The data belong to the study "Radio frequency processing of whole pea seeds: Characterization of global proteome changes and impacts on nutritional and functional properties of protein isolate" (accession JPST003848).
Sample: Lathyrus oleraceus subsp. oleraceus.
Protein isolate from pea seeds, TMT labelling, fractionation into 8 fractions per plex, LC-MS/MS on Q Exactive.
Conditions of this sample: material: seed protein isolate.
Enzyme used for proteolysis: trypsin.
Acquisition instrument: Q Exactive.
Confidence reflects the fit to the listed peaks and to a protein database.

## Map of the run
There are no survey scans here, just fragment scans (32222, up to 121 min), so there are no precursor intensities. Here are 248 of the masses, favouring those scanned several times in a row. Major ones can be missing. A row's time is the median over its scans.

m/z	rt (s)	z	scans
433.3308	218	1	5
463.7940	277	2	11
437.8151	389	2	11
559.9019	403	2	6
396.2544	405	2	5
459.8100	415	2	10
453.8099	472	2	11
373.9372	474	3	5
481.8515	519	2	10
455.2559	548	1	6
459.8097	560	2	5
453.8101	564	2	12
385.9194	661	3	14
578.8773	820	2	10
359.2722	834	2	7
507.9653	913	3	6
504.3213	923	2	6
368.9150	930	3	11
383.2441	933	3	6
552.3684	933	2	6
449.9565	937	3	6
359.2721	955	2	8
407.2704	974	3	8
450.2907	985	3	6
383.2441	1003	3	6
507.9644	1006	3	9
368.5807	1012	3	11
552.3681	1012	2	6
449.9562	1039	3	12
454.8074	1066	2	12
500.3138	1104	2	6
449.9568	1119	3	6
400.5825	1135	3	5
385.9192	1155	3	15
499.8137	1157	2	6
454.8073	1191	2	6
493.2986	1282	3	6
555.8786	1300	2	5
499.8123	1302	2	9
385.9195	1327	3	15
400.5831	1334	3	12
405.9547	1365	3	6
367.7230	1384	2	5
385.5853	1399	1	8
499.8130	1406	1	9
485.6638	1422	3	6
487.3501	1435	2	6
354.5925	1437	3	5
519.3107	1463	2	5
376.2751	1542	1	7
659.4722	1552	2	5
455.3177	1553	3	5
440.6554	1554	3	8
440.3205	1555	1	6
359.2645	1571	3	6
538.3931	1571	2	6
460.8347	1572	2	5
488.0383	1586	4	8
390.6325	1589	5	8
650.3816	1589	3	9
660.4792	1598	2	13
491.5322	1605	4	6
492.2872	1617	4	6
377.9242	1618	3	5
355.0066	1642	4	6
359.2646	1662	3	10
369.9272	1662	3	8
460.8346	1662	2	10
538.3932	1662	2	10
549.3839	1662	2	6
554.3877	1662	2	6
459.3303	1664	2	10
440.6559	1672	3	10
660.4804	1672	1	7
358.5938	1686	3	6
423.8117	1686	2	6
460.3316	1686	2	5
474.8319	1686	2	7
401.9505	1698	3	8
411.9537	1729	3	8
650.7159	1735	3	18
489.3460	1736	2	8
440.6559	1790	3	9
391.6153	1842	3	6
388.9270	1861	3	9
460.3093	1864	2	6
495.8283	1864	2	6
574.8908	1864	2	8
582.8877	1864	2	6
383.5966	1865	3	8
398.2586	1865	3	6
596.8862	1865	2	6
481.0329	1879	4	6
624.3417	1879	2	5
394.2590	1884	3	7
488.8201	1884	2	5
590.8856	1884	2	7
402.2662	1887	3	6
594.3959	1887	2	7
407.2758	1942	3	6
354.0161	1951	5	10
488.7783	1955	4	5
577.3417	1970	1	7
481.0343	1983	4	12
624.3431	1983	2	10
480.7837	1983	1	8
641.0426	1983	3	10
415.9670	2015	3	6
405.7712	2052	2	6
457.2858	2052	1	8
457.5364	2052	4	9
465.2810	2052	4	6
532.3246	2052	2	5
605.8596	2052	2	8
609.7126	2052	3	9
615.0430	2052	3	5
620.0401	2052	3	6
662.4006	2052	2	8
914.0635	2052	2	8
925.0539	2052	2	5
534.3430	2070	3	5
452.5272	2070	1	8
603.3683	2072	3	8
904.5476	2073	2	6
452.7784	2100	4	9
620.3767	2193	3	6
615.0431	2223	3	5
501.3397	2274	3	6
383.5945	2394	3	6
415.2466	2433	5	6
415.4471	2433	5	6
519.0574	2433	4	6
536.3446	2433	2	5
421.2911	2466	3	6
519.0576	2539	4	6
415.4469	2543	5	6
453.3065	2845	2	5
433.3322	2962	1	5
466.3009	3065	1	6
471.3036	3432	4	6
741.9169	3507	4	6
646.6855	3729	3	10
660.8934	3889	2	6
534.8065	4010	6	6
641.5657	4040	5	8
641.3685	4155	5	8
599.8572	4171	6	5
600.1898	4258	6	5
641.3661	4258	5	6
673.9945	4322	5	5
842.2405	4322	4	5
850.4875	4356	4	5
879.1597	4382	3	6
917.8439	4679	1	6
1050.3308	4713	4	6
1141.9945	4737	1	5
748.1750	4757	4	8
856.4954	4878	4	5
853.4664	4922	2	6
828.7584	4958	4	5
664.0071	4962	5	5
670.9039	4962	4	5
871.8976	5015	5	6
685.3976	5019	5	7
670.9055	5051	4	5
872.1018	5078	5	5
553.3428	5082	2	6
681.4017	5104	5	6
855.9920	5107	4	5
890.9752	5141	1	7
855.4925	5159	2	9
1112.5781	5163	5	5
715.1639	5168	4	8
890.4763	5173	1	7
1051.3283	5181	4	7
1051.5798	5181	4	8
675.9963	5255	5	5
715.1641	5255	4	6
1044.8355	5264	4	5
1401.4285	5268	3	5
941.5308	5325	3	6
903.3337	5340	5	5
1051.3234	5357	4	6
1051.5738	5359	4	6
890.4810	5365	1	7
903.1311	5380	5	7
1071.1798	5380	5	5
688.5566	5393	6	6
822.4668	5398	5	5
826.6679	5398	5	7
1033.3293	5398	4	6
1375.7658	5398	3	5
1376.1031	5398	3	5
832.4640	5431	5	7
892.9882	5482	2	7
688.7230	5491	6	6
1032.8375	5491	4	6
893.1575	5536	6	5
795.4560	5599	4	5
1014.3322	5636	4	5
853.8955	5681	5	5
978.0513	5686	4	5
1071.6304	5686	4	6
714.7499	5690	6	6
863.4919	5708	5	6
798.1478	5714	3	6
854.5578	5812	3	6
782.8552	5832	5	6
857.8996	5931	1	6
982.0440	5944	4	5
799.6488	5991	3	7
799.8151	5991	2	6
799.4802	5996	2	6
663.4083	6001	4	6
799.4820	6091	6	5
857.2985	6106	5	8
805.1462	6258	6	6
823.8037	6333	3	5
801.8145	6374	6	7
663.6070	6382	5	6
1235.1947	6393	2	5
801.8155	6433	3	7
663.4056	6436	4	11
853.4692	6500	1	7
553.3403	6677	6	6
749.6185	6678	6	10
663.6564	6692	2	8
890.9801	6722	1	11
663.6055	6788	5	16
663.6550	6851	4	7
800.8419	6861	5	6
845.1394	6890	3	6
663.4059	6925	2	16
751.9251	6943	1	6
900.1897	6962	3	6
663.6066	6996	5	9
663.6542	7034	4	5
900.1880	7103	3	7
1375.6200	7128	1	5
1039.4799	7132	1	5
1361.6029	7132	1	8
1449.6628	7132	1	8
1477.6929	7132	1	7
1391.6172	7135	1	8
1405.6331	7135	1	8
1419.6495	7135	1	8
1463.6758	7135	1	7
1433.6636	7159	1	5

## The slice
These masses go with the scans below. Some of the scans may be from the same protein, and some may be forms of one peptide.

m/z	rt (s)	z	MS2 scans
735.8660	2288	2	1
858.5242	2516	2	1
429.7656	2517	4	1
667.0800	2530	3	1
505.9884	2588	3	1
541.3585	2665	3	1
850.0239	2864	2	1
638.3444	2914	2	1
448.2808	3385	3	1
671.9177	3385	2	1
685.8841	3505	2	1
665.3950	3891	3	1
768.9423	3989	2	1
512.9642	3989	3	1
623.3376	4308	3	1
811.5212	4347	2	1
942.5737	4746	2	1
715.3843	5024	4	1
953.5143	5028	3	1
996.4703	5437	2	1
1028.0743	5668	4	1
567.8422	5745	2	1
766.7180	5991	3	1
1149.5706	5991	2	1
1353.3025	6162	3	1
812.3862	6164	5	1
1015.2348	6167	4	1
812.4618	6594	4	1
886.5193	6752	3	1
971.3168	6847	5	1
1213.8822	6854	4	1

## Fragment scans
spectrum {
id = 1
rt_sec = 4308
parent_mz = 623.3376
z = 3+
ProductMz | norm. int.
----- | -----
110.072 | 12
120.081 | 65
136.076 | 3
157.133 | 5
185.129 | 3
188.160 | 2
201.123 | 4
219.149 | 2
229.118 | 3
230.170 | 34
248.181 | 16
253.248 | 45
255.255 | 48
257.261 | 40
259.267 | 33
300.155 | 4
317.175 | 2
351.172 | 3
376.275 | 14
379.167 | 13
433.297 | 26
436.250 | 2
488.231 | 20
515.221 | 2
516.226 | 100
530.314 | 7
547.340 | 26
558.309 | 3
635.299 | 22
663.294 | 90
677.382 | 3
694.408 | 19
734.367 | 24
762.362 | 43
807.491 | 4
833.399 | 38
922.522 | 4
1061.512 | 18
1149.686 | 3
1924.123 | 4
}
Rank 1: [+229.1629]-C[+45.9877]HFVAIDIFNGK[+229.1629]
Confidence: probable, 90%
Source protein: Eukaryotic translation initiation factor 5A (KIW84_040257, A0A9D4X4R1)
Annotated peaks: 110.072 is imm H; 120.081 is imm F; 157.133 is internal-AI-28; 185.129 is internal-AI; 201.123 is internal-ID-28; 229.118 is internal-ID; 230.170 is cleaved tag; 300.155 is internal-AID; 351.172 is a1; 376.275 is y1; 379.167 is b1; 433.297 is y2; 488.231 is a2; 516.226 is b2; 530.314 is y3-17; 547.340 is y3; 635.299 is a3; 663.294 is b3; 677.382 is y4-17; 694.408 is y4; 734.367 is a4; 762.362 is b4; 807.491 is y5; 833.399 is b5; 922.522 is y6; 1061.512 is b7

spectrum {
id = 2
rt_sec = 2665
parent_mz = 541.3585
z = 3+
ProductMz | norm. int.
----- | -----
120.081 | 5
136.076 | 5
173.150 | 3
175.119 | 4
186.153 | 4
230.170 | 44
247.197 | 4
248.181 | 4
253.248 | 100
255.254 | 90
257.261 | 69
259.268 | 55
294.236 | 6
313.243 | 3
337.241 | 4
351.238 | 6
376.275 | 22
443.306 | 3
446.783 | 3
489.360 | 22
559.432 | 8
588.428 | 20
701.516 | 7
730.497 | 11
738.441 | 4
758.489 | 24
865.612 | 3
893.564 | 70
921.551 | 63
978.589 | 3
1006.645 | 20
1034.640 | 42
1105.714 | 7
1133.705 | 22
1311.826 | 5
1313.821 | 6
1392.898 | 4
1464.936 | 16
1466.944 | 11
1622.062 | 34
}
Rank 1: (tmt)-K(tmt)NGYIVIK(tmt)
Confidence: confident, 99%
Source protein: Eukaryotic translation initiation factor 5A (KIW84_040257, A0A9D4X4R1)
Annotated peaks: 136.076 is imm Y; 230.170 is cleaved tag; 351.238 is b2^2+; 376.275 is y1; 489.360 is y2; 559.432 is a1; 588.428 is y3; 701.516 is y4; 730.497 is a3; 758.489 is b3; 893.564 is a4; 921.551 is b4; 1006.645 is a5; 1034.640 is b5; 1105.714 is a6; 1133.705 is b6; 1622.062 is p

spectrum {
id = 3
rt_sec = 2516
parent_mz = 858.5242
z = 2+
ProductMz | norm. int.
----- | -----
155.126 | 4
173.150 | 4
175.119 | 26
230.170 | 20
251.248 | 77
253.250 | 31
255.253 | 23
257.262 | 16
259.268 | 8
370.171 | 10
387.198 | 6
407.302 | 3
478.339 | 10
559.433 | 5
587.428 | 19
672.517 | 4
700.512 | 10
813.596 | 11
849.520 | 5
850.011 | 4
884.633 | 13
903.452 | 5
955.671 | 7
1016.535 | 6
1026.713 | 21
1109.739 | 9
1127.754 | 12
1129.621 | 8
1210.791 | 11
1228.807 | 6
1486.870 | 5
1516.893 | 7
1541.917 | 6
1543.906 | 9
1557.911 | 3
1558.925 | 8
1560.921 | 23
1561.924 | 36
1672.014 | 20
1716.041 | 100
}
Rank 1: (tmt)-K(tmt)LLAAATTTPDR
Confidence: confident, 99%
Source protein: Non-specific lipid-transfer protein 1 (A0A161AT60)
Annotated peaks: 175.119 is y1; 230.170 is cleaved tag; 370.171 is y3-17; 387.198 is y3; 559.433 is a1; 587.428 is b1; 672.517 is a2; 700.512 is b2; 813.596 is b3; 849.520 is p-18^2+; 850.011 is p-17^2+; 884.633 is b4; 903.452 is y9; 955.671 is b5; 1016.535 is y10; 1026.713 is b6; 1109.739 is b7-18; 1127.754 is b7; 1129.621 is y11; 1210.791 is b8-18; 1228.807 is b8; 1541.917 is b11; 1716.041 is p

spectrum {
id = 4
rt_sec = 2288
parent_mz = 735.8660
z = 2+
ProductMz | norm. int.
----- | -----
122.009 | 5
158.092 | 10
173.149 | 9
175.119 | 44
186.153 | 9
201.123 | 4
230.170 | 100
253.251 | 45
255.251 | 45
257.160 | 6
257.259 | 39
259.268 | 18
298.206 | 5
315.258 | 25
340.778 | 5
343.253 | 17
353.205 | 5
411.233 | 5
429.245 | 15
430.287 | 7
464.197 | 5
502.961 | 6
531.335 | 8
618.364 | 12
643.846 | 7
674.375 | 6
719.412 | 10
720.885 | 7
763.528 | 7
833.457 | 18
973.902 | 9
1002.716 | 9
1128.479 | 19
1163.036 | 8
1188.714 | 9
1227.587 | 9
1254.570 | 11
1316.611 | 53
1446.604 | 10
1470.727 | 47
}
Rank 1: [+229.1629]-ISTSTNC[+45.9877]NTVR
Confidence: probable, 90%
Source protein: Non-specific lipid-transfer protein 1 (A0A161AT60)
Annotated peaks: 158.092 is y1-17; 175.119 is y1; 230.170 is cleaved tag; 257.160 is y2-17; 315.258 is a1; 343.253 is b1; 430.287 is b2; 531.335 is b3; 618.364 is b4; 719.412 is b5; 833.457 is b6; 1128.479 is y10; 1470.727 is p

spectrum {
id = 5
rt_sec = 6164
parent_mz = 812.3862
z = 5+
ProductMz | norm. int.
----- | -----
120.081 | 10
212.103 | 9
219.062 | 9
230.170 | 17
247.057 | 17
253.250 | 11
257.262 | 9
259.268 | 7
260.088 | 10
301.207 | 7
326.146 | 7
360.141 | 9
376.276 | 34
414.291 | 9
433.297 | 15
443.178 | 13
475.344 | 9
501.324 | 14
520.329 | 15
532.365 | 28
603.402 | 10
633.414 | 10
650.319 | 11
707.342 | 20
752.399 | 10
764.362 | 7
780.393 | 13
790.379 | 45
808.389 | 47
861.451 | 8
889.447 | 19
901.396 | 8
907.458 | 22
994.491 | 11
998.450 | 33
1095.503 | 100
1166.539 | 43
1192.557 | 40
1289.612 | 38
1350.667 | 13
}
Rank 1: [+229.1629]-ALSC[+45.9877]GTVSADLAPC[+45.9877]VTYLQAPNNASPPPPC[+45.9877]C[+45.9877]AGVK[+229.1629]
Confidence: probable, 90%
Source protein: a variant or close relative of Non-specific lipid-transfer protein 1 (A0A161AT60)
Annotated peaks: 212.103 is internal-PN; 219.062 is internal-PC[+45.9877]-28; 230.170 is cleaved tag; 247.057 is internal-PC[+45.9877]; 301.207 is b1; 326.146 is internal-PNN; 376.276 is y1; 414.291 is b2; 475.344 is y2; 501.324 is b3; 532.365 is y3; 603.402 is y4; 650.319 is b4; 707.342 is b5; 752.399 is y5; 780.393 is a6; 790.379 is b6-18; 808.389 is b6; 889.447 is b7-18; 901.396 is y6; 907.458 is b7; 994.491 is b8; 998.450 is y7; 1095.503 is y8; 1166.539 is y20-17^2+; 1192.557 is y9; 1289.612 is y10

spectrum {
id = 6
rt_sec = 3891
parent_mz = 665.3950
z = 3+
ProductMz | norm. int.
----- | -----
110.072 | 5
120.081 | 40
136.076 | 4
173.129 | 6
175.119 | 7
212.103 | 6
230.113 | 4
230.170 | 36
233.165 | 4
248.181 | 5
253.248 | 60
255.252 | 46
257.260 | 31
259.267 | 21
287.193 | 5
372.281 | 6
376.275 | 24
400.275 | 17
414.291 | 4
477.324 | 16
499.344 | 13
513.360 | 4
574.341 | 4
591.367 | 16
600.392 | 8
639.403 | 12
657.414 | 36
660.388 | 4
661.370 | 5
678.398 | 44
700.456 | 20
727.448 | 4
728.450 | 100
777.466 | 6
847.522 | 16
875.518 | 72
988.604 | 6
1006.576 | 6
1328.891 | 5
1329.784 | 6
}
Rank 1: (tmt)-GIVTGAFIGATVSNTK(tmt)
Confidence: confident, 99%
Source protein: galactinol--sucrose galactosyltransferase (KIW84_062841, A0A9D5A611)
Annotated peaks: 120.081 is imm F; 212.103 is internal-TGA-18; 230.113 is internal-TGA; 230.170 is cleaved tag; 287.193 is b1; 372.281 is a2; 376.275 is y1; 400.275 is b2; 477.324 is y2; 499.344 is b3; 574.341 is y3-17; 591.367 is y3; 600.392 is b4; 639.403 is b5-18; 657.414 is b5; 660.388 is y4-18; 661.370 is y4-17; 678.398 is y4; 700.456 is a6; 728.450 is b6; 777.466 is y5; 847.522 is a7; 875.518 is b7; 988.604 is b8; 1006.576 is y8

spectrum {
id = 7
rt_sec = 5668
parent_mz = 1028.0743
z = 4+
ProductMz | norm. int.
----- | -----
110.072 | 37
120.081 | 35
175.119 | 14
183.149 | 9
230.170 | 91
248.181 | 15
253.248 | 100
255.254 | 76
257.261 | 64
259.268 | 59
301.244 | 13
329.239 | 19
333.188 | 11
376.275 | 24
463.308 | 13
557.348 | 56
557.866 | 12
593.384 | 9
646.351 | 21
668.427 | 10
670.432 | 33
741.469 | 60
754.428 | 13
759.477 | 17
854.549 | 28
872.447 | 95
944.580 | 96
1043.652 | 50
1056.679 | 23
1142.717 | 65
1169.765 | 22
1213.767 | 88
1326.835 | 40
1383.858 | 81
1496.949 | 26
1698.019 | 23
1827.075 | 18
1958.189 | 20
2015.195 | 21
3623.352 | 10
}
Rank 1: (tmt)-ELK(tmt)DVVAIGIGGSFLGPLFVHTALQTDPEAIESAR
Confidence: probable, 90%
Source protein: Glucose-6-phosphate isomerase (KIW84_011990, A0A9D5BGG4)
Annotated peaks: 110.072 is imm H; 120.081 is imm F; 175.119 is y1; 230.170 is cleaved tag; 333.188 is y3; 646.351 is y6; 872.447 is y8; 944.580 is b4; 1043.652 is b5; 1142.717 is b6; 1213.767 is b7; 1326.835 is b8; 1383.858 is b9; 1496.949 is b10; 1698.019 is b13; 1827.075 is b14-18; 1958.189 is b15; 2015.195 is b16

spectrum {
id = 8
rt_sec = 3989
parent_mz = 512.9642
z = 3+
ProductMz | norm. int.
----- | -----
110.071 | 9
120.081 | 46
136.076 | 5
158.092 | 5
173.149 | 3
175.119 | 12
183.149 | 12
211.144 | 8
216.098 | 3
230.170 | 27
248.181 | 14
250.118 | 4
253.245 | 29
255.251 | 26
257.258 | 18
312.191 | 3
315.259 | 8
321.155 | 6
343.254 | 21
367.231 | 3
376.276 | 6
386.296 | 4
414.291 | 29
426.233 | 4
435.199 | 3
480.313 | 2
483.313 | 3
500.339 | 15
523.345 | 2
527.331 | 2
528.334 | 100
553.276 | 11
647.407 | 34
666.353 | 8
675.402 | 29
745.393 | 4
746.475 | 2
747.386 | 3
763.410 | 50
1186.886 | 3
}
Rank 1: (tmt)-LANFVPLTNYR
Confidence: confident, 99%
Source protein: tripeptidyl-peptidase II (KIW84_012936, A0A9D5BIU3)
Annotated peaks: 120.081 is imm F; 136.076 is imm Y; 158.092 is y1-17; 175.119 is y1; 183.149 is internal-PL-28; 211.144 is internal-PL; 216.098 is internal-TN; 230.170 is cleaved tag; 312.191 is internal-PLT; 315.259 is a1; 321.155 is y2-17; 343.254 is b1; 386.296 is a2; 414.291 is b2; 426.233 is internal-PLTN; 435.199 is y3-17; 500.339 is a3; 528.334 is b3; 553.276 is y4; 647.407 is a4; 666.353 is y5; 675.402 is b4; 745.393 is y6-18; 763.410 is y6

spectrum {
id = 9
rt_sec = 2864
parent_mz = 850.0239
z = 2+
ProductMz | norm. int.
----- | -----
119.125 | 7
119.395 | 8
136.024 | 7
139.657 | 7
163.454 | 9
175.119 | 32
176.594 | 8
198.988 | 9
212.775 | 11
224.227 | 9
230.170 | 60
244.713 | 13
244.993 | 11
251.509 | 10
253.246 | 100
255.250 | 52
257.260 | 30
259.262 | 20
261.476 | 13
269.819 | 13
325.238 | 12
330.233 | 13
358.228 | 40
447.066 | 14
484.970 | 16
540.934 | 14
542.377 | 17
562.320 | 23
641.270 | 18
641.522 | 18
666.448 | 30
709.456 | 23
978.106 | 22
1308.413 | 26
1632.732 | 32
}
Rank 1: no peptide assigned

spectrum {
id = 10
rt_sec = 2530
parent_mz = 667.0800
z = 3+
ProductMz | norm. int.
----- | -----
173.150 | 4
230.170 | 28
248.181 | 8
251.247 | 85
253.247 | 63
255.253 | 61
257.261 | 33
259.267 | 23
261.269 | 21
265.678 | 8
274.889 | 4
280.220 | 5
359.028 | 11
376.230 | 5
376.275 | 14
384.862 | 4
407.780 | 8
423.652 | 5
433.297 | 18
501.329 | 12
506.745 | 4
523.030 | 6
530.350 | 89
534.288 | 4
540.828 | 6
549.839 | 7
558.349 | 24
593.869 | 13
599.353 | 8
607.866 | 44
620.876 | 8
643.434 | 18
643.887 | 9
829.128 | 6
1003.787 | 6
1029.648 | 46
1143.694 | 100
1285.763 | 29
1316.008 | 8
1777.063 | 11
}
Rank 1: (tmt)-K(tmt)LNTNNAAALPGK(tmt)
Confidence: confident, 99%
Source protein: Non-specific lipid-transfer protein 1 (A0A161AT60)
Annotated peaks: 230.170 is cleaved tag; 265.678 is y3^2+; 376.275 is y1; 407.780 is b3^2+; 433.297 is y2; 530.350 is y3; 599.353 is b7-17^2+; 607.866 is b7^2+; 643.434 is y4; 1029.648 is b5; 1143.694 is b6; 1285.763 is b8

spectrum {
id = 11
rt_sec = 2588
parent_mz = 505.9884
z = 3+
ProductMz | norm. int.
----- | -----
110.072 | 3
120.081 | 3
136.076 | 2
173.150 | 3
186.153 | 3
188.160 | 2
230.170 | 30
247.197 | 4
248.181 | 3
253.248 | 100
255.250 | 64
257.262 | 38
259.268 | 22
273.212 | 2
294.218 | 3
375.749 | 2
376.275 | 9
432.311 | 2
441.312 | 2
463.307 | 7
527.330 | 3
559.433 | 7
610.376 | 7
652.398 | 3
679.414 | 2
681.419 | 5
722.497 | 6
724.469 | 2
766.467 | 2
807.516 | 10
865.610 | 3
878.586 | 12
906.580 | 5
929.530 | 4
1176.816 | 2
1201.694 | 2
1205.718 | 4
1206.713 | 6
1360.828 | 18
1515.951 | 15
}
Rank 1: (tmt)-K(tmt)YGVFSK(tmt)
Confidence: confident, 99%
Source protein: tripeptidyl-peptidase II (KIW84_012936, A0A9D5BIU3)
Annotated peaks: 120.081 is imm F; 136.076 is imm Y; 230.170 is cleaved tag; 294.218 is b1^2+; 375.749 is b2^2+; 376.275 is y1; 463.307 is y2; 527.330 is b5^2+; 559.433 is a1; 610.376 is y3; 722.497 is a2; 766.467 is y5; 807.516 is b3; 878.586 is a4; 906.580 is b4; 929.530 is y6; 1515.951 is p

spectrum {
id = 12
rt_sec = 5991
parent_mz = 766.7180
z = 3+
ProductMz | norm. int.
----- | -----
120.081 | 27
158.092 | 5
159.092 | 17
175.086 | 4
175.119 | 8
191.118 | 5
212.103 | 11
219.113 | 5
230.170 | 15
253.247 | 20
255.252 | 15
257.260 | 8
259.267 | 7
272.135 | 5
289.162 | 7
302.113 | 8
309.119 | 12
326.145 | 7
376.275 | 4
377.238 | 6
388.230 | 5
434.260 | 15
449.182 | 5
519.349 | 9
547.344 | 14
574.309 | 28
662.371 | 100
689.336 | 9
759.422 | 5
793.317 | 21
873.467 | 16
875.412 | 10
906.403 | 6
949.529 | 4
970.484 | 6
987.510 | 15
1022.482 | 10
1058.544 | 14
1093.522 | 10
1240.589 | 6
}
Rank 1: (tmt)-FGIDPNNAFAFWDWVGGR
Confidence: confident, 99%
Source protein: Glucose-6-phosphate isomerase (KIW84_011990, A0A9D5BGG4)
Annotated peaks: 120.081 is imm F; 158.092 is y1-17; 159.092 is imm W; 175.119 is y1; 191.118 is internal-AF-28; 212.103 is internal-PN; 219.113 is internal-AF; 230.170 is cleaved tag; 272.135 is y3-17; 289.162 is y3; 302.113 is internal-WD; 326.145 is internal-PNN; 377.238 is b1; 388.230 is y4; 434.260 is b2; 449.182 is internal-FWD; 519.349 is a3; 547.344 is b3; 574.309 is y5; 662.371 is b4; 689.336 is y6; 759.422 is b5; 873.467 is b6; 875.412 is y7; 970.484 is b7-17; 987.510 is b7; 1022.482 is y8; 1058.544 is b8; 1093.522 is y9; 1240.589 is y10

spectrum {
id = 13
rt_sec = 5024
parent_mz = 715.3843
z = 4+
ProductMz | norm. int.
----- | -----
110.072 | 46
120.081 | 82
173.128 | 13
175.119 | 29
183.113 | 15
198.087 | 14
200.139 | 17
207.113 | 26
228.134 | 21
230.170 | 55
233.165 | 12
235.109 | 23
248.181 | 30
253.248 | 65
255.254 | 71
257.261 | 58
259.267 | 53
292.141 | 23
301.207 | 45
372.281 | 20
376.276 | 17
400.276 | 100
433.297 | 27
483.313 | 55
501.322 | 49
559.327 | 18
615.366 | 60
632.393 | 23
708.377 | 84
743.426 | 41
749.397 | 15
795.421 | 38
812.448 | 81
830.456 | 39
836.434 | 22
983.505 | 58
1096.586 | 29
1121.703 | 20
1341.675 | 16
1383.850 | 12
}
Rank 1: (tmt)-AVTNQSLQVSFLNMLFQPGHIER
Confidence: confident, 99%
Source protein: tripeptidyl-peptidase II (KIW84_012936, A0A9D5BIU3)
Annotated peaks: 110.072 is imm H; 120.081 is imm F; 175.119 is y1; 200.139 is internal-QV-28; 207.113 is internal-SF-28; 228.134 is internal-QV; 230.170 is cleaved tag; 235.109 is internal-SF; 292.141 is internal-PGH; 301.207 is b1; 372.281 is a2; 400.276 is b2; 483.313 is b3-18; 501.322 is b3; 615.366 is b4; 708.377 is y6; 743.426 is b5; 812.448 is b6-18; 830.456 is b6; 836.434 is y7; 983.505 is y8; 1096.586 is y9; 1341.675 is y11

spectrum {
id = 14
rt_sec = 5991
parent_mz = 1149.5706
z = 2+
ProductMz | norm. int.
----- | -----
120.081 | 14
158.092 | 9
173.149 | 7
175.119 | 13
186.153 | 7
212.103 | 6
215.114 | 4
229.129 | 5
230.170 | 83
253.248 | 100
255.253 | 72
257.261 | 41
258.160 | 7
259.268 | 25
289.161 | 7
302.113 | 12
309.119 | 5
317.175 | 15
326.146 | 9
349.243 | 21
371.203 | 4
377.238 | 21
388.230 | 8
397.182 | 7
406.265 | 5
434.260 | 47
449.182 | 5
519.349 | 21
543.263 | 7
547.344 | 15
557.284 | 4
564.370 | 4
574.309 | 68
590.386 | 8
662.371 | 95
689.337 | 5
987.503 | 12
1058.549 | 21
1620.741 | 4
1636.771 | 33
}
Same neutral mass as scan 12, at another charge and at about the same time. Shared peaks include scan 12's b4, b7, b8, y1, y3, y4, y5 and y6.
Rank 1: (tmt)-FGIDPNNAFAFWDWVGGR
Confidence: confident, 99%
Source protein: Glucose-6-phosphate isomerase (KIW84_011990, A0A9D5BGG4)
Annotated peaks: 120.081 is imm F; 158.092 is y1-17; 175.119 is y1; 212.103 is internal-PN; 215.114 is y2-17; 230.170 is cleaved tag; 289.161 is y3; 302.113 is internal-WD; 326.146 is internal-PNN; 349.243 is a1; 371.203 is y4-17; 377.238 is b1; 388.230 is y4; 397.182 is internal-PNNA; 406.265 is a2; 434.260 is b2; 449.182 is internal-FWD; 519.349 is a3; 547.344 is b3; 557.284 is y5-17; 574.309 is y5; 662.371 is b4; 689.337 is y6; 987.503 is b7; 1058.549 is b8; 1636.771 is y14

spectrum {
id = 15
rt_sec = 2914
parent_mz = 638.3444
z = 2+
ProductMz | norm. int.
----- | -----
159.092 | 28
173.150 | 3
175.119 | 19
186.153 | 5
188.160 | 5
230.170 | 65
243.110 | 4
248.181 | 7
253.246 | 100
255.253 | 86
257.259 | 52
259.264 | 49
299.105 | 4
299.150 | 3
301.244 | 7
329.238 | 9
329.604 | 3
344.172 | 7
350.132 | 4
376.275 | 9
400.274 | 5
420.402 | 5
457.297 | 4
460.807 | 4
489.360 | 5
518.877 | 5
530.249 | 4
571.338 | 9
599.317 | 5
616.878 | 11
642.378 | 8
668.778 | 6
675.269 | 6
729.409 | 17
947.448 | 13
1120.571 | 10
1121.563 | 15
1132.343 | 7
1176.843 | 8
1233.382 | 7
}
Rank 1: (tmt)-VAGNASWWR
Confidence: confident, 99%
Source protein: Importin N-terminal domain-containing protein (KIW84_022850, A0A9D4YFC6)
Annotated peaks: 159.092 is imm W; 175.119 is y1; 230.170 is cleaved tag; 243.110 is internal-AGN; 301.244 is a1; 329.238 is b1; 344.172 is y2-17; 400.274 is b2; 457.297 is b3; 530.249 is y3-17; 571.338 is b4; 642.378 is b5; 729.409 is b6; 947.448 is y8

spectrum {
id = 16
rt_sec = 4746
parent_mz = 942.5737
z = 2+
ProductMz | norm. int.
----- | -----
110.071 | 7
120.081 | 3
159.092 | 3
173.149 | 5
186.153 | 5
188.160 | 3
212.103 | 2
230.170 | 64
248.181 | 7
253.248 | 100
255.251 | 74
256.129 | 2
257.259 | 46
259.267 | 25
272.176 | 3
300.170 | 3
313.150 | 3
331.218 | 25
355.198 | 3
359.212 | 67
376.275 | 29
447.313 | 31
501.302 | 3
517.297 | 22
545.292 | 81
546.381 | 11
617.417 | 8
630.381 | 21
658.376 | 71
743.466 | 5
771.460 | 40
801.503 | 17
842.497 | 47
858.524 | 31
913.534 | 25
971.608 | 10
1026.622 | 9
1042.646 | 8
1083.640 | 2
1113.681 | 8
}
Rank 1: (tmt)-EWIIAALGPSAVAK(tmt)
Confidence: confident, 99%
Source protein: Glucose-6-phosphate isomerase (KIW84_011990, A0A9D5BGG4)
Annotated peaks: 159.092 is imm W; 230.170 is cleaved tag; 256.129 is internal-PSA; 272.176 is internal-WI-28; 300.170 is internal-WI; 313.150 is internal-GPSA; 331.218 is a1; 355.198 is internal-LGPS; 359.212 is b1; 376.275 is y1; 447.313 is y2; 517.297 is a2; 545.292 is b2; 546.381 is y3; 617.417 is y4; 630.381 is a3; 658.376 is b3; 743.466 is a4; 771.460 is b4; 801.503 is y6; 842.497 is b5; 858.524 is y7; 913.534 is b6; 971.608 is y8; 1026.622 is b7; 1042.646 is y9; 1083.640 is b8; 1113.681 is y10

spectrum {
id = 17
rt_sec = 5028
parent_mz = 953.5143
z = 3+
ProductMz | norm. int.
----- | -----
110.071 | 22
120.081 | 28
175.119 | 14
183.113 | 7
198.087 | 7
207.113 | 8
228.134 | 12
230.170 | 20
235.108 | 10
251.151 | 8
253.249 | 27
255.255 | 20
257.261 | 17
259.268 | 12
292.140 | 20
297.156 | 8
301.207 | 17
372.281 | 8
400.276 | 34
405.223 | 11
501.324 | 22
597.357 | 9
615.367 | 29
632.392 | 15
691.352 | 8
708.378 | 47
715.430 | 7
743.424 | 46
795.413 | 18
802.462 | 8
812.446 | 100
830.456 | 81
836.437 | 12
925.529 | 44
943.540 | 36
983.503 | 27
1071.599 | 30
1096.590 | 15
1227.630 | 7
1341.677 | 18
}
Same neutral mass as scan 13, at another charge and at about the same time. Recurring here: that scan's b5, b6, y1, y6, y7, y8, y9 and y11.
Rank 1: (tmt)-AVTNQSLQVSFLNMLFQPGHIER
Confidence: confident, 99%
Source protein: tripeptidyl-peptidase II (KIW84_012936, A0A9D5BIU3)
Annotated peaks: 110.071 is imm H; 120.081 is imm F; 175.119 is y1; 207.113 is internal-SF-28; 228.134 is internal-QV; 230.170 is cleaved tag; 235.108 is internal-SF; 251.151 is internal-HI; 292.140 is internal-PGH; 301.207 is b1; 372.281 is a2; 400.276 is b2; 405.223 is internal-PGHI; 501.324 is b3; 597.357 is b4-18; 615.367 is b4; 691.352 is y6-17; 708.378 is y6; 715.430 is a5; 743.424 is b5; 802.462 is a6; 812.446 is b6-18; 830.456 is b6; 836.437 is y7; 925.529 is b7-18; 943.540 is b7; 983.503 is y8; 1071.599 is b8; 1096.590 is y9; 1227.630 is y10; 1341.677 is y11

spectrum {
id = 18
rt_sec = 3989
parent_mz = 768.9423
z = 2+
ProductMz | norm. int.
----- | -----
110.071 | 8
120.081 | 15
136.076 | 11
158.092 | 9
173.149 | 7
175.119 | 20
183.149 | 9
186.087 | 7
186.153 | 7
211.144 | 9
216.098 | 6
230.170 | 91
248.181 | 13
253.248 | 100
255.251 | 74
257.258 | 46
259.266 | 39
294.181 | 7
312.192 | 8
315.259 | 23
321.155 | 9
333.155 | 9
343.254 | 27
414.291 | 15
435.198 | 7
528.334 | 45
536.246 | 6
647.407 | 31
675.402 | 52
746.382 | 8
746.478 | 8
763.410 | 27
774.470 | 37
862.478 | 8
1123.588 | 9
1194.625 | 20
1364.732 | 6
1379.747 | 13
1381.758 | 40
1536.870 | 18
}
The same neutral mass as scan 8, at another charge and at about the same time. The peaks in common include that scan's b1, b2, b3, b4, y1 and y6.
Rank 1: (tmt)-LANFVPLTNYR
Confidence: confident, 99%
Source protein: tripeptidyl-peptidase II (KIW84_012936, A0A9D5BIU3)
Annotated peaks: 120.081 is imm F; 136.076 is imm Y; 158.092 is y1-17; 175.119 is y1; 230.170 is cleaved tag; 294.181 is internal-PLT-18; 312.192 is internal-PLT; 315.259 is a1; 321.155 is y2-17; 333.155 is internal-ANF; 343.254 is b1; 414.291 is b2; 435.198 is y3-17; 528.334 is b3; 536.246 is y4-17; 647.407 is a4; 675.402 is b4; 746.382 is y6-17; 746.478 is a5; 763.410 is y6; 774.470 is b5; 862.478 is y7; 1123.588 is y9; 1194.625 is y10; 1536.870 is p

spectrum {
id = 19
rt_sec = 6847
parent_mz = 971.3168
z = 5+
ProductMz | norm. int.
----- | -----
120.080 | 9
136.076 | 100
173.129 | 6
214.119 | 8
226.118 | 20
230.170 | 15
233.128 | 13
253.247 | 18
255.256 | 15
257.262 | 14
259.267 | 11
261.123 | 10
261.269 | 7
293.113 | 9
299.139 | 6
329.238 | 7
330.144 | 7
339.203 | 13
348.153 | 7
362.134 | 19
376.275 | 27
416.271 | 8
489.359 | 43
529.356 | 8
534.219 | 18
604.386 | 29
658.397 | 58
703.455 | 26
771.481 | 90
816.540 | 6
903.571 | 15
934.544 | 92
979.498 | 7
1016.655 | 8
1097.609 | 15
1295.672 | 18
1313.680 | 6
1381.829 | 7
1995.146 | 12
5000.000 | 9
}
Rank 1: [+229.1629]-VSLELYYESLC[+45.9877]PYSADFIVNYLPQIFQHDLLSIVDLK[+229.1629]
Confidence: probable, 90%
Source protein: Gamma-interferon-inducible lysosomal thiol reductase (KIW84_054389, A0A9D4WSX6)
Annotated peaks: 120.080 is imm F; 136.076 is imm Y; 214.119 is internal-VN; 226.118 is internal-PQ; 230.170 is cleaved tag; 233.128 is internal-PY-28; 261.123 is internal-PY; 293.113 is internal-YE; 329.238 is b1; 330.144 is internal-PYS-18; 339.203 is internal-LPQ; 348.153 is internal-PYS; 376.275 is y1; 416.271 is b2; 489.359 is y2; 529.356 is b3; 534.219 is internal-PYSAD; 604.386 is y3; 658.397 is b4; 703.455 is y4; 771.481 is b5; 816.540 is y5; 903.571 is y6; 934.544 is b6; 1016.655 is y7; 1097.609 is b7; 1295.672 is b9-18; 1313.680 is b9; 1381.829 is y10; 1995.146 is y15

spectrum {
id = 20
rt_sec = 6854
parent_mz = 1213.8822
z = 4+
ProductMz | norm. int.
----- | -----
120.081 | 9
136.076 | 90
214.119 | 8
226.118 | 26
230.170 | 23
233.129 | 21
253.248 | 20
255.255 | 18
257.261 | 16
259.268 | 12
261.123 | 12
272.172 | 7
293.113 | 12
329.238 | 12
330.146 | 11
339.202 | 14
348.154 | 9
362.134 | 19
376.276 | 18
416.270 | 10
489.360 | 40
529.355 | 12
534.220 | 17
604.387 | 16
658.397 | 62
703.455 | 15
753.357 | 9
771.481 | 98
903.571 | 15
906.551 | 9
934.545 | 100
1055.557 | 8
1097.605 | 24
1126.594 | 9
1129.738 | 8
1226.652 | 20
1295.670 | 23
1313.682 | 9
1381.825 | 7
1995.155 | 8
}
The same neutral mass as scan 19, at another charge and at about the same time. Recurring here: scan 19's b9, y1, y2, y3, y4, y6, y10 and y15.
Rank 1: [+229.1629]-VSLELYYESLC[+45.9877]PYSADFIVNYLPQIFQHDLLSIVDLK[+229.1629]
Confidence: probable, 90%
Source protein: Gamma-interferon-inducible lysosomal thiol reductase (KIW84_054389, A0A9D4WSX6)
Annotated peaks: 120.081 is imm F; 136.076 is imm Y; 214.119 is internal-VN; 226.118 is internal-PQ; 230.170 is cleaved tag; 233.129 is internal-PY-28; 261.123 is internal-PY; 293.113 is internal-YE; 329.238 is b1; 330.146 is internal-PYS-18; 339.202 is internal-LPQ; 348.154 is internal-PYS; 376.276 is y1; 416.270 is b2; 489.360 is y2; 529.355 is b3; 534.220 is internal-PYSAD; 604.387 is y3; 658.397 is b4; 703.455 is y4; 771.481 is b5; 903.571 is y6; 906.551 is a6; 934.545 is b6; 1097.605 is b7; 1129.738 is y8; 1226.652 is b8; 1295.670 is b9-18; 1313.682 is b9; 1381.825 is y10; 1995.155 is y15

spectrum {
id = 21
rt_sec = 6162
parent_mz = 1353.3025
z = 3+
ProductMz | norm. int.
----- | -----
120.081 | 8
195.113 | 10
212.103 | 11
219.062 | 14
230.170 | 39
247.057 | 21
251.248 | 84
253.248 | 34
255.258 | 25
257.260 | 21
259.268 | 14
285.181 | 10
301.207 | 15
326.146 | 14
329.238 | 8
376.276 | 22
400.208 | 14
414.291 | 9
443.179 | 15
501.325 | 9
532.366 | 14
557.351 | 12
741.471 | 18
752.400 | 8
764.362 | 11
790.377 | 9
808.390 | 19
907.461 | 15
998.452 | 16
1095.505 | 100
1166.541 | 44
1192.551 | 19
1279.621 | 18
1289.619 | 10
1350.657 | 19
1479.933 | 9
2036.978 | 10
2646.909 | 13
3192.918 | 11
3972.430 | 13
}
The same neutral mass as scan 5, in a different charge state and at about the same time. The peaks in common include scan 5's b7, y1, y3, y5, y7, y8, y9 and y10.
Rank 1: [+229.1629]-ALSC[+45.9877]GTVSADLAPC[+45.9877]VTYLQAPNNASPPPPC[+45.9877]C[+45.9877]AGVK[+229.1629]
Confidence: probable, 90%
Source protein: a variant or close relative of Non-specific lipid-transfer protein 1 (A0A161AT60)
Annotated peaks: 230.170 is cleaved tag; 301.207 is b1; 326.146 is internal-PNN; 376.276 is y1; 414.291 is b2; 501.325 is b3; 532.366 is y3; 752.400 is y5; 790.377 is b6-18; 808.390 is b6; 907.461 is b7; 998.452 is y7; 1095.505 is y8; 1166.541 is y20-17^2+; 1192.551 is y9; 1289.619 is y10

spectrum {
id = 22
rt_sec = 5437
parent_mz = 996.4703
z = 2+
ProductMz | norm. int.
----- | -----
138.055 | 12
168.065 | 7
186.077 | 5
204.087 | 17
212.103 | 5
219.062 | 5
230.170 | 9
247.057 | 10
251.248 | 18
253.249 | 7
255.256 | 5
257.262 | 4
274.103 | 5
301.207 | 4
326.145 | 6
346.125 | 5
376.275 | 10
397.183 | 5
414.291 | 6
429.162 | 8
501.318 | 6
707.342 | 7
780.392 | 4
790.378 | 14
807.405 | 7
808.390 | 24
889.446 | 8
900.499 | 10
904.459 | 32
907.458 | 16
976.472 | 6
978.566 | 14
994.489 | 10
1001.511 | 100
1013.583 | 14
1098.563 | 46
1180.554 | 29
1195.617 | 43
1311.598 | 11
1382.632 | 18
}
Relative to scan 21, the neutral mass is about 2065.96 Da lighter. Shared peaks include scan 21's b1, b2, b3, b6 and b7.
Rank 1: [+229.1629]-ALSC[+45.9877]GTVSADLAPC[+45.9877]VTY
Confidence: likely, 75%
Other candidates: another sequence or form - unlikely, 25%
Source protein: a variant or close relative of Non-specific lipid-transfer protein 1 (A0A161AT60), if the peptide is right
Annotated peaks: 230.170 is cleaved tag; 274.103 is internal-SAD; 301.207 is b1; 346.125 is internal-PC[+45.9877]V; 414.291 is b2; 501.318 is b3; 707.342 is b5; 780.392 is a6; 790.378 is b6-18; 808.390 is b6; 889.446 is b7-18; 907.458 is b7; 976.472 is b8-18; 994.489 is b8; 1180.554 is b10

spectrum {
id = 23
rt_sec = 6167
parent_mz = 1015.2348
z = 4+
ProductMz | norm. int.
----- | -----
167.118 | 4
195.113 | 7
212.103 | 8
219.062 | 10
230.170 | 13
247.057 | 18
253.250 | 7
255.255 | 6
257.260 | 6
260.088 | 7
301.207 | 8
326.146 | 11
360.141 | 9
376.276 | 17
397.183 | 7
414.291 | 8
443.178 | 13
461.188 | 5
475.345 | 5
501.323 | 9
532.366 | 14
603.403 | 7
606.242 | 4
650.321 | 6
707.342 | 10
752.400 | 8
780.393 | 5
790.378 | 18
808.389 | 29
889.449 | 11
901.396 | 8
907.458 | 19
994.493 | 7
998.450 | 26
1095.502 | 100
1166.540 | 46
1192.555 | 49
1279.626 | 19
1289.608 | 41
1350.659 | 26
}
Same neutral mass as scan 5, at another charge and at about the same time. Recurring here: scan 5's y3, y4, y5, y6, y7, y8, y9 and y10.
Rank 1: [+229.1629]-ALSC[+45.9877]GTVSADLAPC[+45.9877]VTYLQAPNNASPPPPC[+45.9877]C[+45.9877]AGVK[+229.1629]
Confidence: probable, 90%
Source protein: a variant or close relative of Non-specific lipid-transfer protein 1 (A0A161AT60)
Annotated peaks: 167.118 is internal-PP-28; 195.113 is internal-PP; 212.103 is internal-PN; 219.062 is internal-PC[+45.9877]-28; 230.170 is cleaved tag; 247.057 is internal-PC[+45.9877]; 301.207 is b1; 326.146 is internal-PNN; 376.276 is y1; 397.183 is internal-APNN; 414.291 is b2; 475.345 is y2; 501.323 is b3; 532.366 is y3; 603.403 is y4; 650.321 is b4; 707.342 is b5; 752.400 is y5; 780.393 is a6; 790.378 is b6-18; 808.389 is b6; 889.449 is b7-18; 901.396 is y6; 907.458 is b7; 994.493 is b8; 998.450 is y7; 1095.502 is y8; 1166.540 is y20-17^2+; 1192.555 is y9; 1289.608 is y10

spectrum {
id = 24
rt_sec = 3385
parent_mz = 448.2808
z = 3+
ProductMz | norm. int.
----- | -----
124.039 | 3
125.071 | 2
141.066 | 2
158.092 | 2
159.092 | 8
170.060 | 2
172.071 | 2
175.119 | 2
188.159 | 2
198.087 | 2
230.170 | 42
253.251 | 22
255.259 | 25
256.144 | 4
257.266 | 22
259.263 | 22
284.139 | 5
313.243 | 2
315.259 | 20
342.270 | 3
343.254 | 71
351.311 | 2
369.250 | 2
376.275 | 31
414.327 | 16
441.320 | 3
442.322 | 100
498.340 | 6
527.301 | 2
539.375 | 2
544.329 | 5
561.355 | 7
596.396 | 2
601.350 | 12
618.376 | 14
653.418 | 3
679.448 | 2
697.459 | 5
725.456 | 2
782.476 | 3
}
Rank 1: (tmt)-LVPWGNAK(tmt)
Confidence: confident, 99%
Source protein: Gamma-interferon-inducible lysosomal thiol reductase (KIW84_054389, A0A9D4WSX6)
Annotated peaks: 159.092 is imm W; 172.071 is internal-GN; 230.170 is cleaved tag; 256.144 is internal-PW-28; 284.139 is internal-PW; 315.259 is a1; 343.254 is b1; 376.275 is y1; 414.327 is a2; 442.322 is b2; 539.375 is b3; 544.329 is y3-17; 561.355 is y3; 601.350 is y4-17; 618.376 is y4; 697.459 is a4; 725.456 is b4; 782.476 is b5

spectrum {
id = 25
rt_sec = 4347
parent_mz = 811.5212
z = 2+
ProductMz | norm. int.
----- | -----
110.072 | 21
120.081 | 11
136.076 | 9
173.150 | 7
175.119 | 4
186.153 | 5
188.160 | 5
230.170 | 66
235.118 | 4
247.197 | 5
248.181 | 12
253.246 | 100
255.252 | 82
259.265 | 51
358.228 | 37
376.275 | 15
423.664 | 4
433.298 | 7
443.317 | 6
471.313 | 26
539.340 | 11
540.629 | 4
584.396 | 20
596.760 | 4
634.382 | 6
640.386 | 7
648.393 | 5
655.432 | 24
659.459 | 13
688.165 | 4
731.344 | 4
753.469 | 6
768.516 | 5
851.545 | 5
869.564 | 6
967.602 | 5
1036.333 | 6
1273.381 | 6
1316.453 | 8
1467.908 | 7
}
Rank 1: (tmt)-QILALTLTYK(tmt)
Confidence: confident, 99%
Source protein: tripeptidyl-peptidase II (KIW84_012936, A0A9D5BIU3)
Annotated peaks: 136.076 is imm Y; 230.170 is cleaved tag; 358.228 is b1; 376.275 is y1; 443.317 is a2; 471.313 is b2; 539.340 is y2; 584.396 is b3; 640.386 is y3; 655.432 is b4; 753.469 is y4; 768.516 is b5; 869.564 is b6; 967.602 is y6

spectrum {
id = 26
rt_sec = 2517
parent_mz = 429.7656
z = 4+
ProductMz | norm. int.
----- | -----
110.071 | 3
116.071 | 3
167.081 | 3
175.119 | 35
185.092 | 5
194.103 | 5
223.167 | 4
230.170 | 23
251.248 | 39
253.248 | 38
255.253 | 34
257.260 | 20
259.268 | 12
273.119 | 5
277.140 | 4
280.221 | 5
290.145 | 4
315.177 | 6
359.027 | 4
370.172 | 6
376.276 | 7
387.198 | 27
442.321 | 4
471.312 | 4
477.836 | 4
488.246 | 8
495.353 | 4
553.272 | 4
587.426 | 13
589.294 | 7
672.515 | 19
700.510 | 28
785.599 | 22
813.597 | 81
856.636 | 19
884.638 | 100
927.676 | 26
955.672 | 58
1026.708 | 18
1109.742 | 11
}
Same neutral mass as scan 3, at another charge and at about the same time. The peaks in common include scan 3's b1, b2, b3, b4, b5, b6, y1 and y3.
Rank 1: (tmt)-K(tmt)LLAAATTTPDR
Confidence: confident, 99%
Source protein: Non-specific lipid-transfer protein 1 (A0A161AT60)
Annotated peaks: 175.119 is y1; 194.103 is y3^2+; 230.170 is cleaved tag; 273.119 is y2-17; 290.145 is y2; 370.172 is y3-17; 387.198 is y3; 488.246 is y4; 587.426 is b1; 589.294 is y5; 672.515 is a2; 700.510 is b2; 785.599 is a3; 813.597 is b3; 856.636 is a4; 884.638 is b4; 927.676 is a5; 955.672 is b5; 1026.708 is b6; 1109.742 is b7-18

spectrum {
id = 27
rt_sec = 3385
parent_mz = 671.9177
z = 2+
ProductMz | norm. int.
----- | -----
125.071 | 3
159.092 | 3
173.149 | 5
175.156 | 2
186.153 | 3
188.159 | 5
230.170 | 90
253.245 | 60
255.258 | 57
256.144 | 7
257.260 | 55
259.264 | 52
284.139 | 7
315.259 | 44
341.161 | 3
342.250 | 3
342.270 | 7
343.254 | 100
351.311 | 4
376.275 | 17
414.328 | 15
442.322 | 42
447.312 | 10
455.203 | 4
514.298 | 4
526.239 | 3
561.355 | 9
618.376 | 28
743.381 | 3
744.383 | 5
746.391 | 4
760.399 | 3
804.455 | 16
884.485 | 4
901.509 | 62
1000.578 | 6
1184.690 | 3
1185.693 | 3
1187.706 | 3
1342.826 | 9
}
Same neutral mass as scan 24, at another charge and at about the same time. The peaks in common include that scan's b1, b2, y1, y3 and y4.
Rank 1: (tmt)-LVPWGNAK(tmt)
Confidence: confident, 99%
Source protein: Gamma-interferon-inducible lysosomal thiol reductase (KIW84_054389, A0A9D4WSX6)
Annotated peaks: 159.092 is imm W; 230.170 is cleaved tag; 256.144 is internal-PW-28; 284.139 is internal-PW; 315.259 is a1; 341.161 is internal-PWG; 343.254 is b1; 376.275 is y1; 414.328 is a2; 442.322 is b2; 447.312 is y2; 455.203 is internal-PWGN; 526.239 is internal-PWGNA; 561.355 is y3; 618.376 is y4; 804.455 is y5; 884.485 is y6-17; 901.509 is y6; 1000.578 is y7; 1342.826 is p

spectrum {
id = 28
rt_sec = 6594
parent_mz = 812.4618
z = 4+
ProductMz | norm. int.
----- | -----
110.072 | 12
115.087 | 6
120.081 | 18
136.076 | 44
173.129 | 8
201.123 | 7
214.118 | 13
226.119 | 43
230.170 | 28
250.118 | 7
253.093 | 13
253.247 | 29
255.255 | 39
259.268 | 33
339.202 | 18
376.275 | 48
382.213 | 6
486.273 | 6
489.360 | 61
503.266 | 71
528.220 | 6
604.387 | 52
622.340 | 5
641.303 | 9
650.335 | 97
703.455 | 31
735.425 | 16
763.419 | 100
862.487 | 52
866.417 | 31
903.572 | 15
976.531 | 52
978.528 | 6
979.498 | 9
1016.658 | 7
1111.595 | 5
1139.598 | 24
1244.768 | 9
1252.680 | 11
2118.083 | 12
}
Relative to scan 20, the neutral mass is about 1605.68 Da lighter. Shared peaks include that scan's y1, y2, y3, y4 and y6.
Rank 1: (tmt)-SADFIVNYLPQIFQHDLLSIVDLK(tmt)
Confidence: confident, 99%
Source protein: Gamma-interferon-inducible lysosomal thiol reductase (KIW84_054389, A0A9D4WSX6)
Annotated peaks: 110.072 is imm H; 120.081 is imm F; 136.076 is imm Y; 173.129 is internal-LS-28; 201.123 is internal-LS; 214.118 is internal-VN; 226.119 is internal-PQ; 230.170 is cleaved tag; 253.093 is internal-HD; 339.202 is internal-LPQ; 376.275 is y1; 486.273 is internal-PQIF; 489.360 is y2; 503.266 is b3; 528.220 is internal-FQHD; 604.387 is y3; 622.340 is a4; 650.335 is b4; 703.455 is y4; 735.425 is a5; 763.419 is b5; 862.487 is b6; 903.572 is y6; 976.531 is b7; 1016.658 is y7; 1111.595 is a8; 1139.598 is b8; 1244.768 is y9; 1252.680 is b9; 2118.083 is b16

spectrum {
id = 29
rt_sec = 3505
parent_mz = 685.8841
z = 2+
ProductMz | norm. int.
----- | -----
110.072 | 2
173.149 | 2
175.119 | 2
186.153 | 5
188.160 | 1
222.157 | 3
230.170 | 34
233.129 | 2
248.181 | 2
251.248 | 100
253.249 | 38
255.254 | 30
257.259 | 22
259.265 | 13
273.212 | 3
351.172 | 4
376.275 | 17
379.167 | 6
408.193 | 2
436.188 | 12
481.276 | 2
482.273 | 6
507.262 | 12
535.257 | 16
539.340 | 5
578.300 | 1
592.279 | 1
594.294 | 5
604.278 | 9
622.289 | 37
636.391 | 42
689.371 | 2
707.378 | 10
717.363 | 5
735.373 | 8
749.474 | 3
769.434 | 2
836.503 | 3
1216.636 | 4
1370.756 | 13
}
Rank 1: [+229.1629]-C[+45.9877]GVSIPYK[+229.1629]
Confidence: probable, 90%
Source protein: Non-specific lipid-transfer protein 1 (A0A161AT60)
Annotated peaks: 230.170 is cleaved tag; 351.172 is a1; 376.275 is y1; 379.167 is b1; 408.193 is a2; 436.188 is b2; 507.262 is a3; 535.257 is b3; 539.340 is y2; 594.294 is a4; 604.278 is b4-18; 622.289 is b4; 636.391 is y3; 707.378 is a5; 717.363 is b5-18; 735.373 is b5; 749.474 is y4; 836.503 is y5; 1370.756 is p

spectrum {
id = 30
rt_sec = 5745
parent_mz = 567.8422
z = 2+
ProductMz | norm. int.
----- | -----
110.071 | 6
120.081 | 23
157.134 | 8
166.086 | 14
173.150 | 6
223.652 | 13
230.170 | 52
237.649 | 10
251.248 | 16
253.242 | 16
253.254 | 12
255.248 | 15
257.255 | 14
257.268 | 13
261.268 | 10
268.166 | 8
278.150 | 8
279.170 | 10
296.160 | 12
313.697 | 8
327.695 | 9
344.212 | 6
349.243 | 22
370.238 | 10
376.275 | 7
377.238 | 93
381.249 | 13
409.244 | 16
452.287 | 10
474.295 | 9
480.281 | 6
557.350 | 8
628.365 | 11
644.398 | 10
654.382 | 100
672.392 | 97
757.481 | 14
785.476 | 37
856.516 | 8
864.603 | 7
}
Rank 1: (tmt)-FPPTLALF
Confidence: confident, 99%
Source protein: tripeptidyl-peptidase II (KIW84_012936, A0A9D5BIU3)
Annotated peaks: 120.081 is imm F; 166.086 is y1; 230.170 is cleaved tag; 278.150 is internal-PPT-18; 279.170 is y2; 296.160 is internal-PPT; 349.243 is a1; 377.238 is b1; 409.244 is internal-PPTL; 474.295 is b2; 480.281 is internal-PPTLA; 644.398 is a4; 654.382 is b4-18; 672.392 is b4; 757.481 is a5; 785.476 is b5; 856.516 is b6

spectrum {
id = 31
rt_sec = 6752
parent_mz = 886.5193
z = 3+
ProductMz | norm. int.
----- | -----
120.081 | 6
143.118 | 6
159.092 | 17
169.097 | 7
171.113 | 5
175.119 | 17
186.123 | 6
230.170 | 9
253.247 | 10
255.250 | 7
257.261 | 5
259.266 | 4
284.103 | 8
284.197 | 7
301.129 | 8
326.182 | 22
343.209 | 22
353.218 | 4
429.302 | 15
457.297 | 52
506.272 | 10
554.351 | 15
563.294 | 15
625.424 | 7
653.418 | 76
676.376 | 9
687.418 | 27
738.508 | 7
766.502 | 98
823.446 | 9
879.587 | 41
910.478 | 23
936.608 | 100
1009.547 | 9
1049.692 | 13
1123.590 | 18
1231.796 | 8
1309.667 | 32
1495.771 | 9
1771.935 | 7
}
Rank 1: (tmt)-NIPVLLGLLSVWNVSFLGYPAR
Confidence: confident, 99%
Source protein: Glucose-6-phosphate isomerase (KIW84_011990, A0A9D5BGG4)
Annotated peaks: 120.081 is imm F; 143.118 is internal-LG-28; 159.092 is imm W; 169.097 is internal-PA; 171.113 is internal-LG; 175.119 is y1; 230.170 is cleaved tag; 284.197 is internal-LLG; 301.129 is internal-WN; 326.182 is y3-17; 343.209 is y3; 429.302 is a2; 457.297 is b2; 506.272 is y4; 554.351 is b3; 563.294 is y5; 625.424 is a4; 653.418 is b4; 676.376 is y6; 738.508 is a5; 766.502 is b5; 823.446 is y7; 879.587 is b6; 910.478 is y8; 936.608 is b7; 1009.547 is y9; 1049.692 is b8; 1123.590 is y10; 1231.796 is b10-18; 1309.667 is y11; 1495.771 is y13

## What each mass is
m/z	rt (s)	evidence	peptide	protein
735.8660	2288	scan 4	[+229.1629]-ISTSTNC[+45.9877]NTVR	Non-specific lipid-transfer protein 1 (A0A161AT60)
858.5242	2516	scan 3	(tmt)-K(tmt)LLAAATTTPDR	Non-specific lipid-transfer protein 1 (A0A161AT60)
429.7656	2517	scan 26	(tmt)-K(tmt)LLAAATTTPDR	Non-specific lipid-transfer protein 1 (A0A161AT60)
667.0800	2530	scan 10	(tmt)-K(tmt)LNTNNAAALPGK(tmt)	Non-specific lipid-transfer protein 1 (A0A161AT60)
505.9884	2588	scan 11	(tmt)-K(tmt)YGVFSK(tmt)	tripeptidyl-peptidase II (A0A9D5BIU3)
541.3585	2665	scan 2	(tmt)-K(tmt)NGYIVIK(tmt)	Eukaryotic translation initiation factor 5A (A0A9D4X4R1)
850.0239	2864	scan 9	unlabelled	-
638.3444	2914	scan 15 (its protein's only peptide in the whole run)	(tmt)-VAGNASWWR	Importin N-terminal domain-containing protein (A0A9D4YFC6) (rests on one peptide)
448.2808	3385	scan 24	(tmt)-LVPWGNAK(tmt)	Gamma-interferon-inducible lysosomal thiol reductase (A0A9D4WSX6)
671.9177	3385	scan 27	(tmt)-LVPWGNAK(tmt)	Gamma-interferon-inducible lysosomal thiol reductase (A0A9D4WSX6)
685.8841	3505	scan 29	[+229.1629]-C[+45.9877]GVSIPYK[+229.1629]	Non-specific lipid-transfer protein 1 (A0A161AT60)
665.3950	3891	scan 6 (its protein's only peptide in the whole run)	(tmt)-GIVTGAFIGATVSNTK(tmt)	galactinol--sucrose galactosyltransferase (A0A9D5A611) (rests on one peptide)
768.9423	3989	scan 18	(tmt)-LANFVPLTNYR	tripeptidyl-peptidase II (A0A9D5BIU3)
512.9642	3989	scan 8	(tmt)-LANFVPLTNYR	tripeptidyl-peptidase II (A0A9D5BIU3)
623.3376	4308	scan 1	[+229.1629]-C[+45.9877]HFVAIDIFNGK[+229.1629]	Eukaryotic translation initiation factor 5A (A0A9D4X4R1)
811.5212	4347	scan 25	(tmt)-QILALTLTYK(tmt)	tripeptidyl-peptidase II (A0A9D5BIU3)
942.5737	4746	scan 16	(tmt)-EWIIAALGPSAVAK(tmt)	Glucose-6-phosphate isomerase (A0A9D5BGG4)
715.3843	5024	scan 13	(tmt)-AVTNQSLQVSFLNMLFQPGHIER	tripeptidyl-peptidase II (A0A9D5BIU3)
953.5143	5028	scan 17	(tmt)-AVTNQSLQVSFLNMLFQPGHIER	tripeptidyl-peptidase II (A0A9D5BIU3)
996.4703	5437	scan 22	[+229.1629]-ALSC[+45.9877]GTVSADLAPC[+45.9877]VTY (uncertain)	a variant or close relative of Non-specific lipid-transfer protein 1 (A0A161AT60), if the peptide is right
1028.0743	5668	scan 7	(tmt)-ELK(tmt)DVVAIGIGGSFLGPLFVHTALQTDPEAIESAR	Glucose-6-phosphate isomerase (A0A9D5BGG4)
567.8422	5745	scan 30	(tmt)-FPPTLALF	tripeptidyl-peptidase II (A0A9D5BIU3)
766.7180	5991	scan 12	(tmt)-FGIDPNNAFAFWDWVGGR	Glucose-6-phosphate isomerase (A0A9D5BGG4)
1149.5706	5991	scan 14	(tmt)-FGIDPNNAFAFWDWVGGR	Glucose-6-phosphate isomerase (A0A9D5BGG4)
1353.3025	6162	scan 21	[+229.1629]-ALSC[+45.9877]GTVSADLAPC[+45.9877]VTYLQAPNNASPPPPC[+45.9877]C[+45.9877]AGVK[+229.1629]	a variant or close relative of Non-specific lipid-transfer protein 1 (A0A161AT60)
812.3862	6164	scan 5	[+229.1629]-ALSC[+45.9877]GTVSADLAPC[+45.9877]VTYLQAPNNASPPPPC[+45.9877]C[+45.9877]AGVK[+229.1629]	a variant or close relative of Non-specific lipid-transfer protein 1 (A0A161AT60)
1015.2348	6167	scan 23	[+229.1629]-ALSC[+45.9877]GTVSADLAPC[+45.9877]VTYLQAPNNASPPPPC[+45.9877]C[+45.9877]AGVK[+229.1629]	a variant or close relative of Non-specific lipid-transfer protein 1 (A0A161AT60)
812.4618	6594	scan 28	(tmt)-SADFIVNYLPQIFQHDLLSIVDLK(tmt)	Gamma-interferon-inducible lysosomal thiol reductase (A0A9D4WSX6)
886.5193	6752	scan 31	(tmt)-NIPVLLGLLSVWNVSFLGYPAR	Glucose-6-phosphate isomerase (A0A9D5BGG4)
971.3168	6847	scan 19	[+229.1629]-VSLELYYESLC[+45.9877]PYSADFIVNYLPQIFQHDLLSIVDLK[+229.1629]	Gamma-interferon-inducible lysosomal thiol reductase (A0A9D4WSX6)
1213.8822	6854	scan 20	[+229.1629]-VSLELYYESLC[+45.9877]PYSADFIVNYLPQIFQHDLLSIVDLK[+229.1629]	Gamma-interferon-inducible lysosomal thiol reductase (A0A9D4WSX6)

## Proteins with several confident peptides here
- Scans 1 and 2: 2 peptides of Eukaryotic translation initiation factor 5A (KIW84_040257, A0A9D4X4R1). These scans cover residues 29-36 and 58-69 of its 160 residues.
- Scans 3, 4, 5, 10, 21, 23, 26 and 29: 5 peptides of Non-specific lipid-transfer protein 1 (A0A161AT60) or of its close relatives. Scan 22 may belong here too.
- Scans 7, 12, 14, 16 and 31: 4 peptides of Glucose-6-phosphate isomerase (KIW84_011990, A0A9D5BGG4). These scans cover residues 145-179, 229-242, 257-274 and 317-338 of its 568 residues.
- Scans 8, 11, 13, 17, 18, 25 and 30: 5 peptides of tripeptidyl-peptidase II (KIW84_012936, A0A9D5BIU3). These scans cover residues 273-283, 287-293, 704-726, 886-895 and 1331-1338 of its 1338 residues.
- Scans 19, 20, 24, 27 and 28: 3 peptides of Gamma-interferon-inducible lysosomal thiol reductase (KIW84_054389, A0A9D4WSX6). These scans cover residues 31-75 of its 257 residues.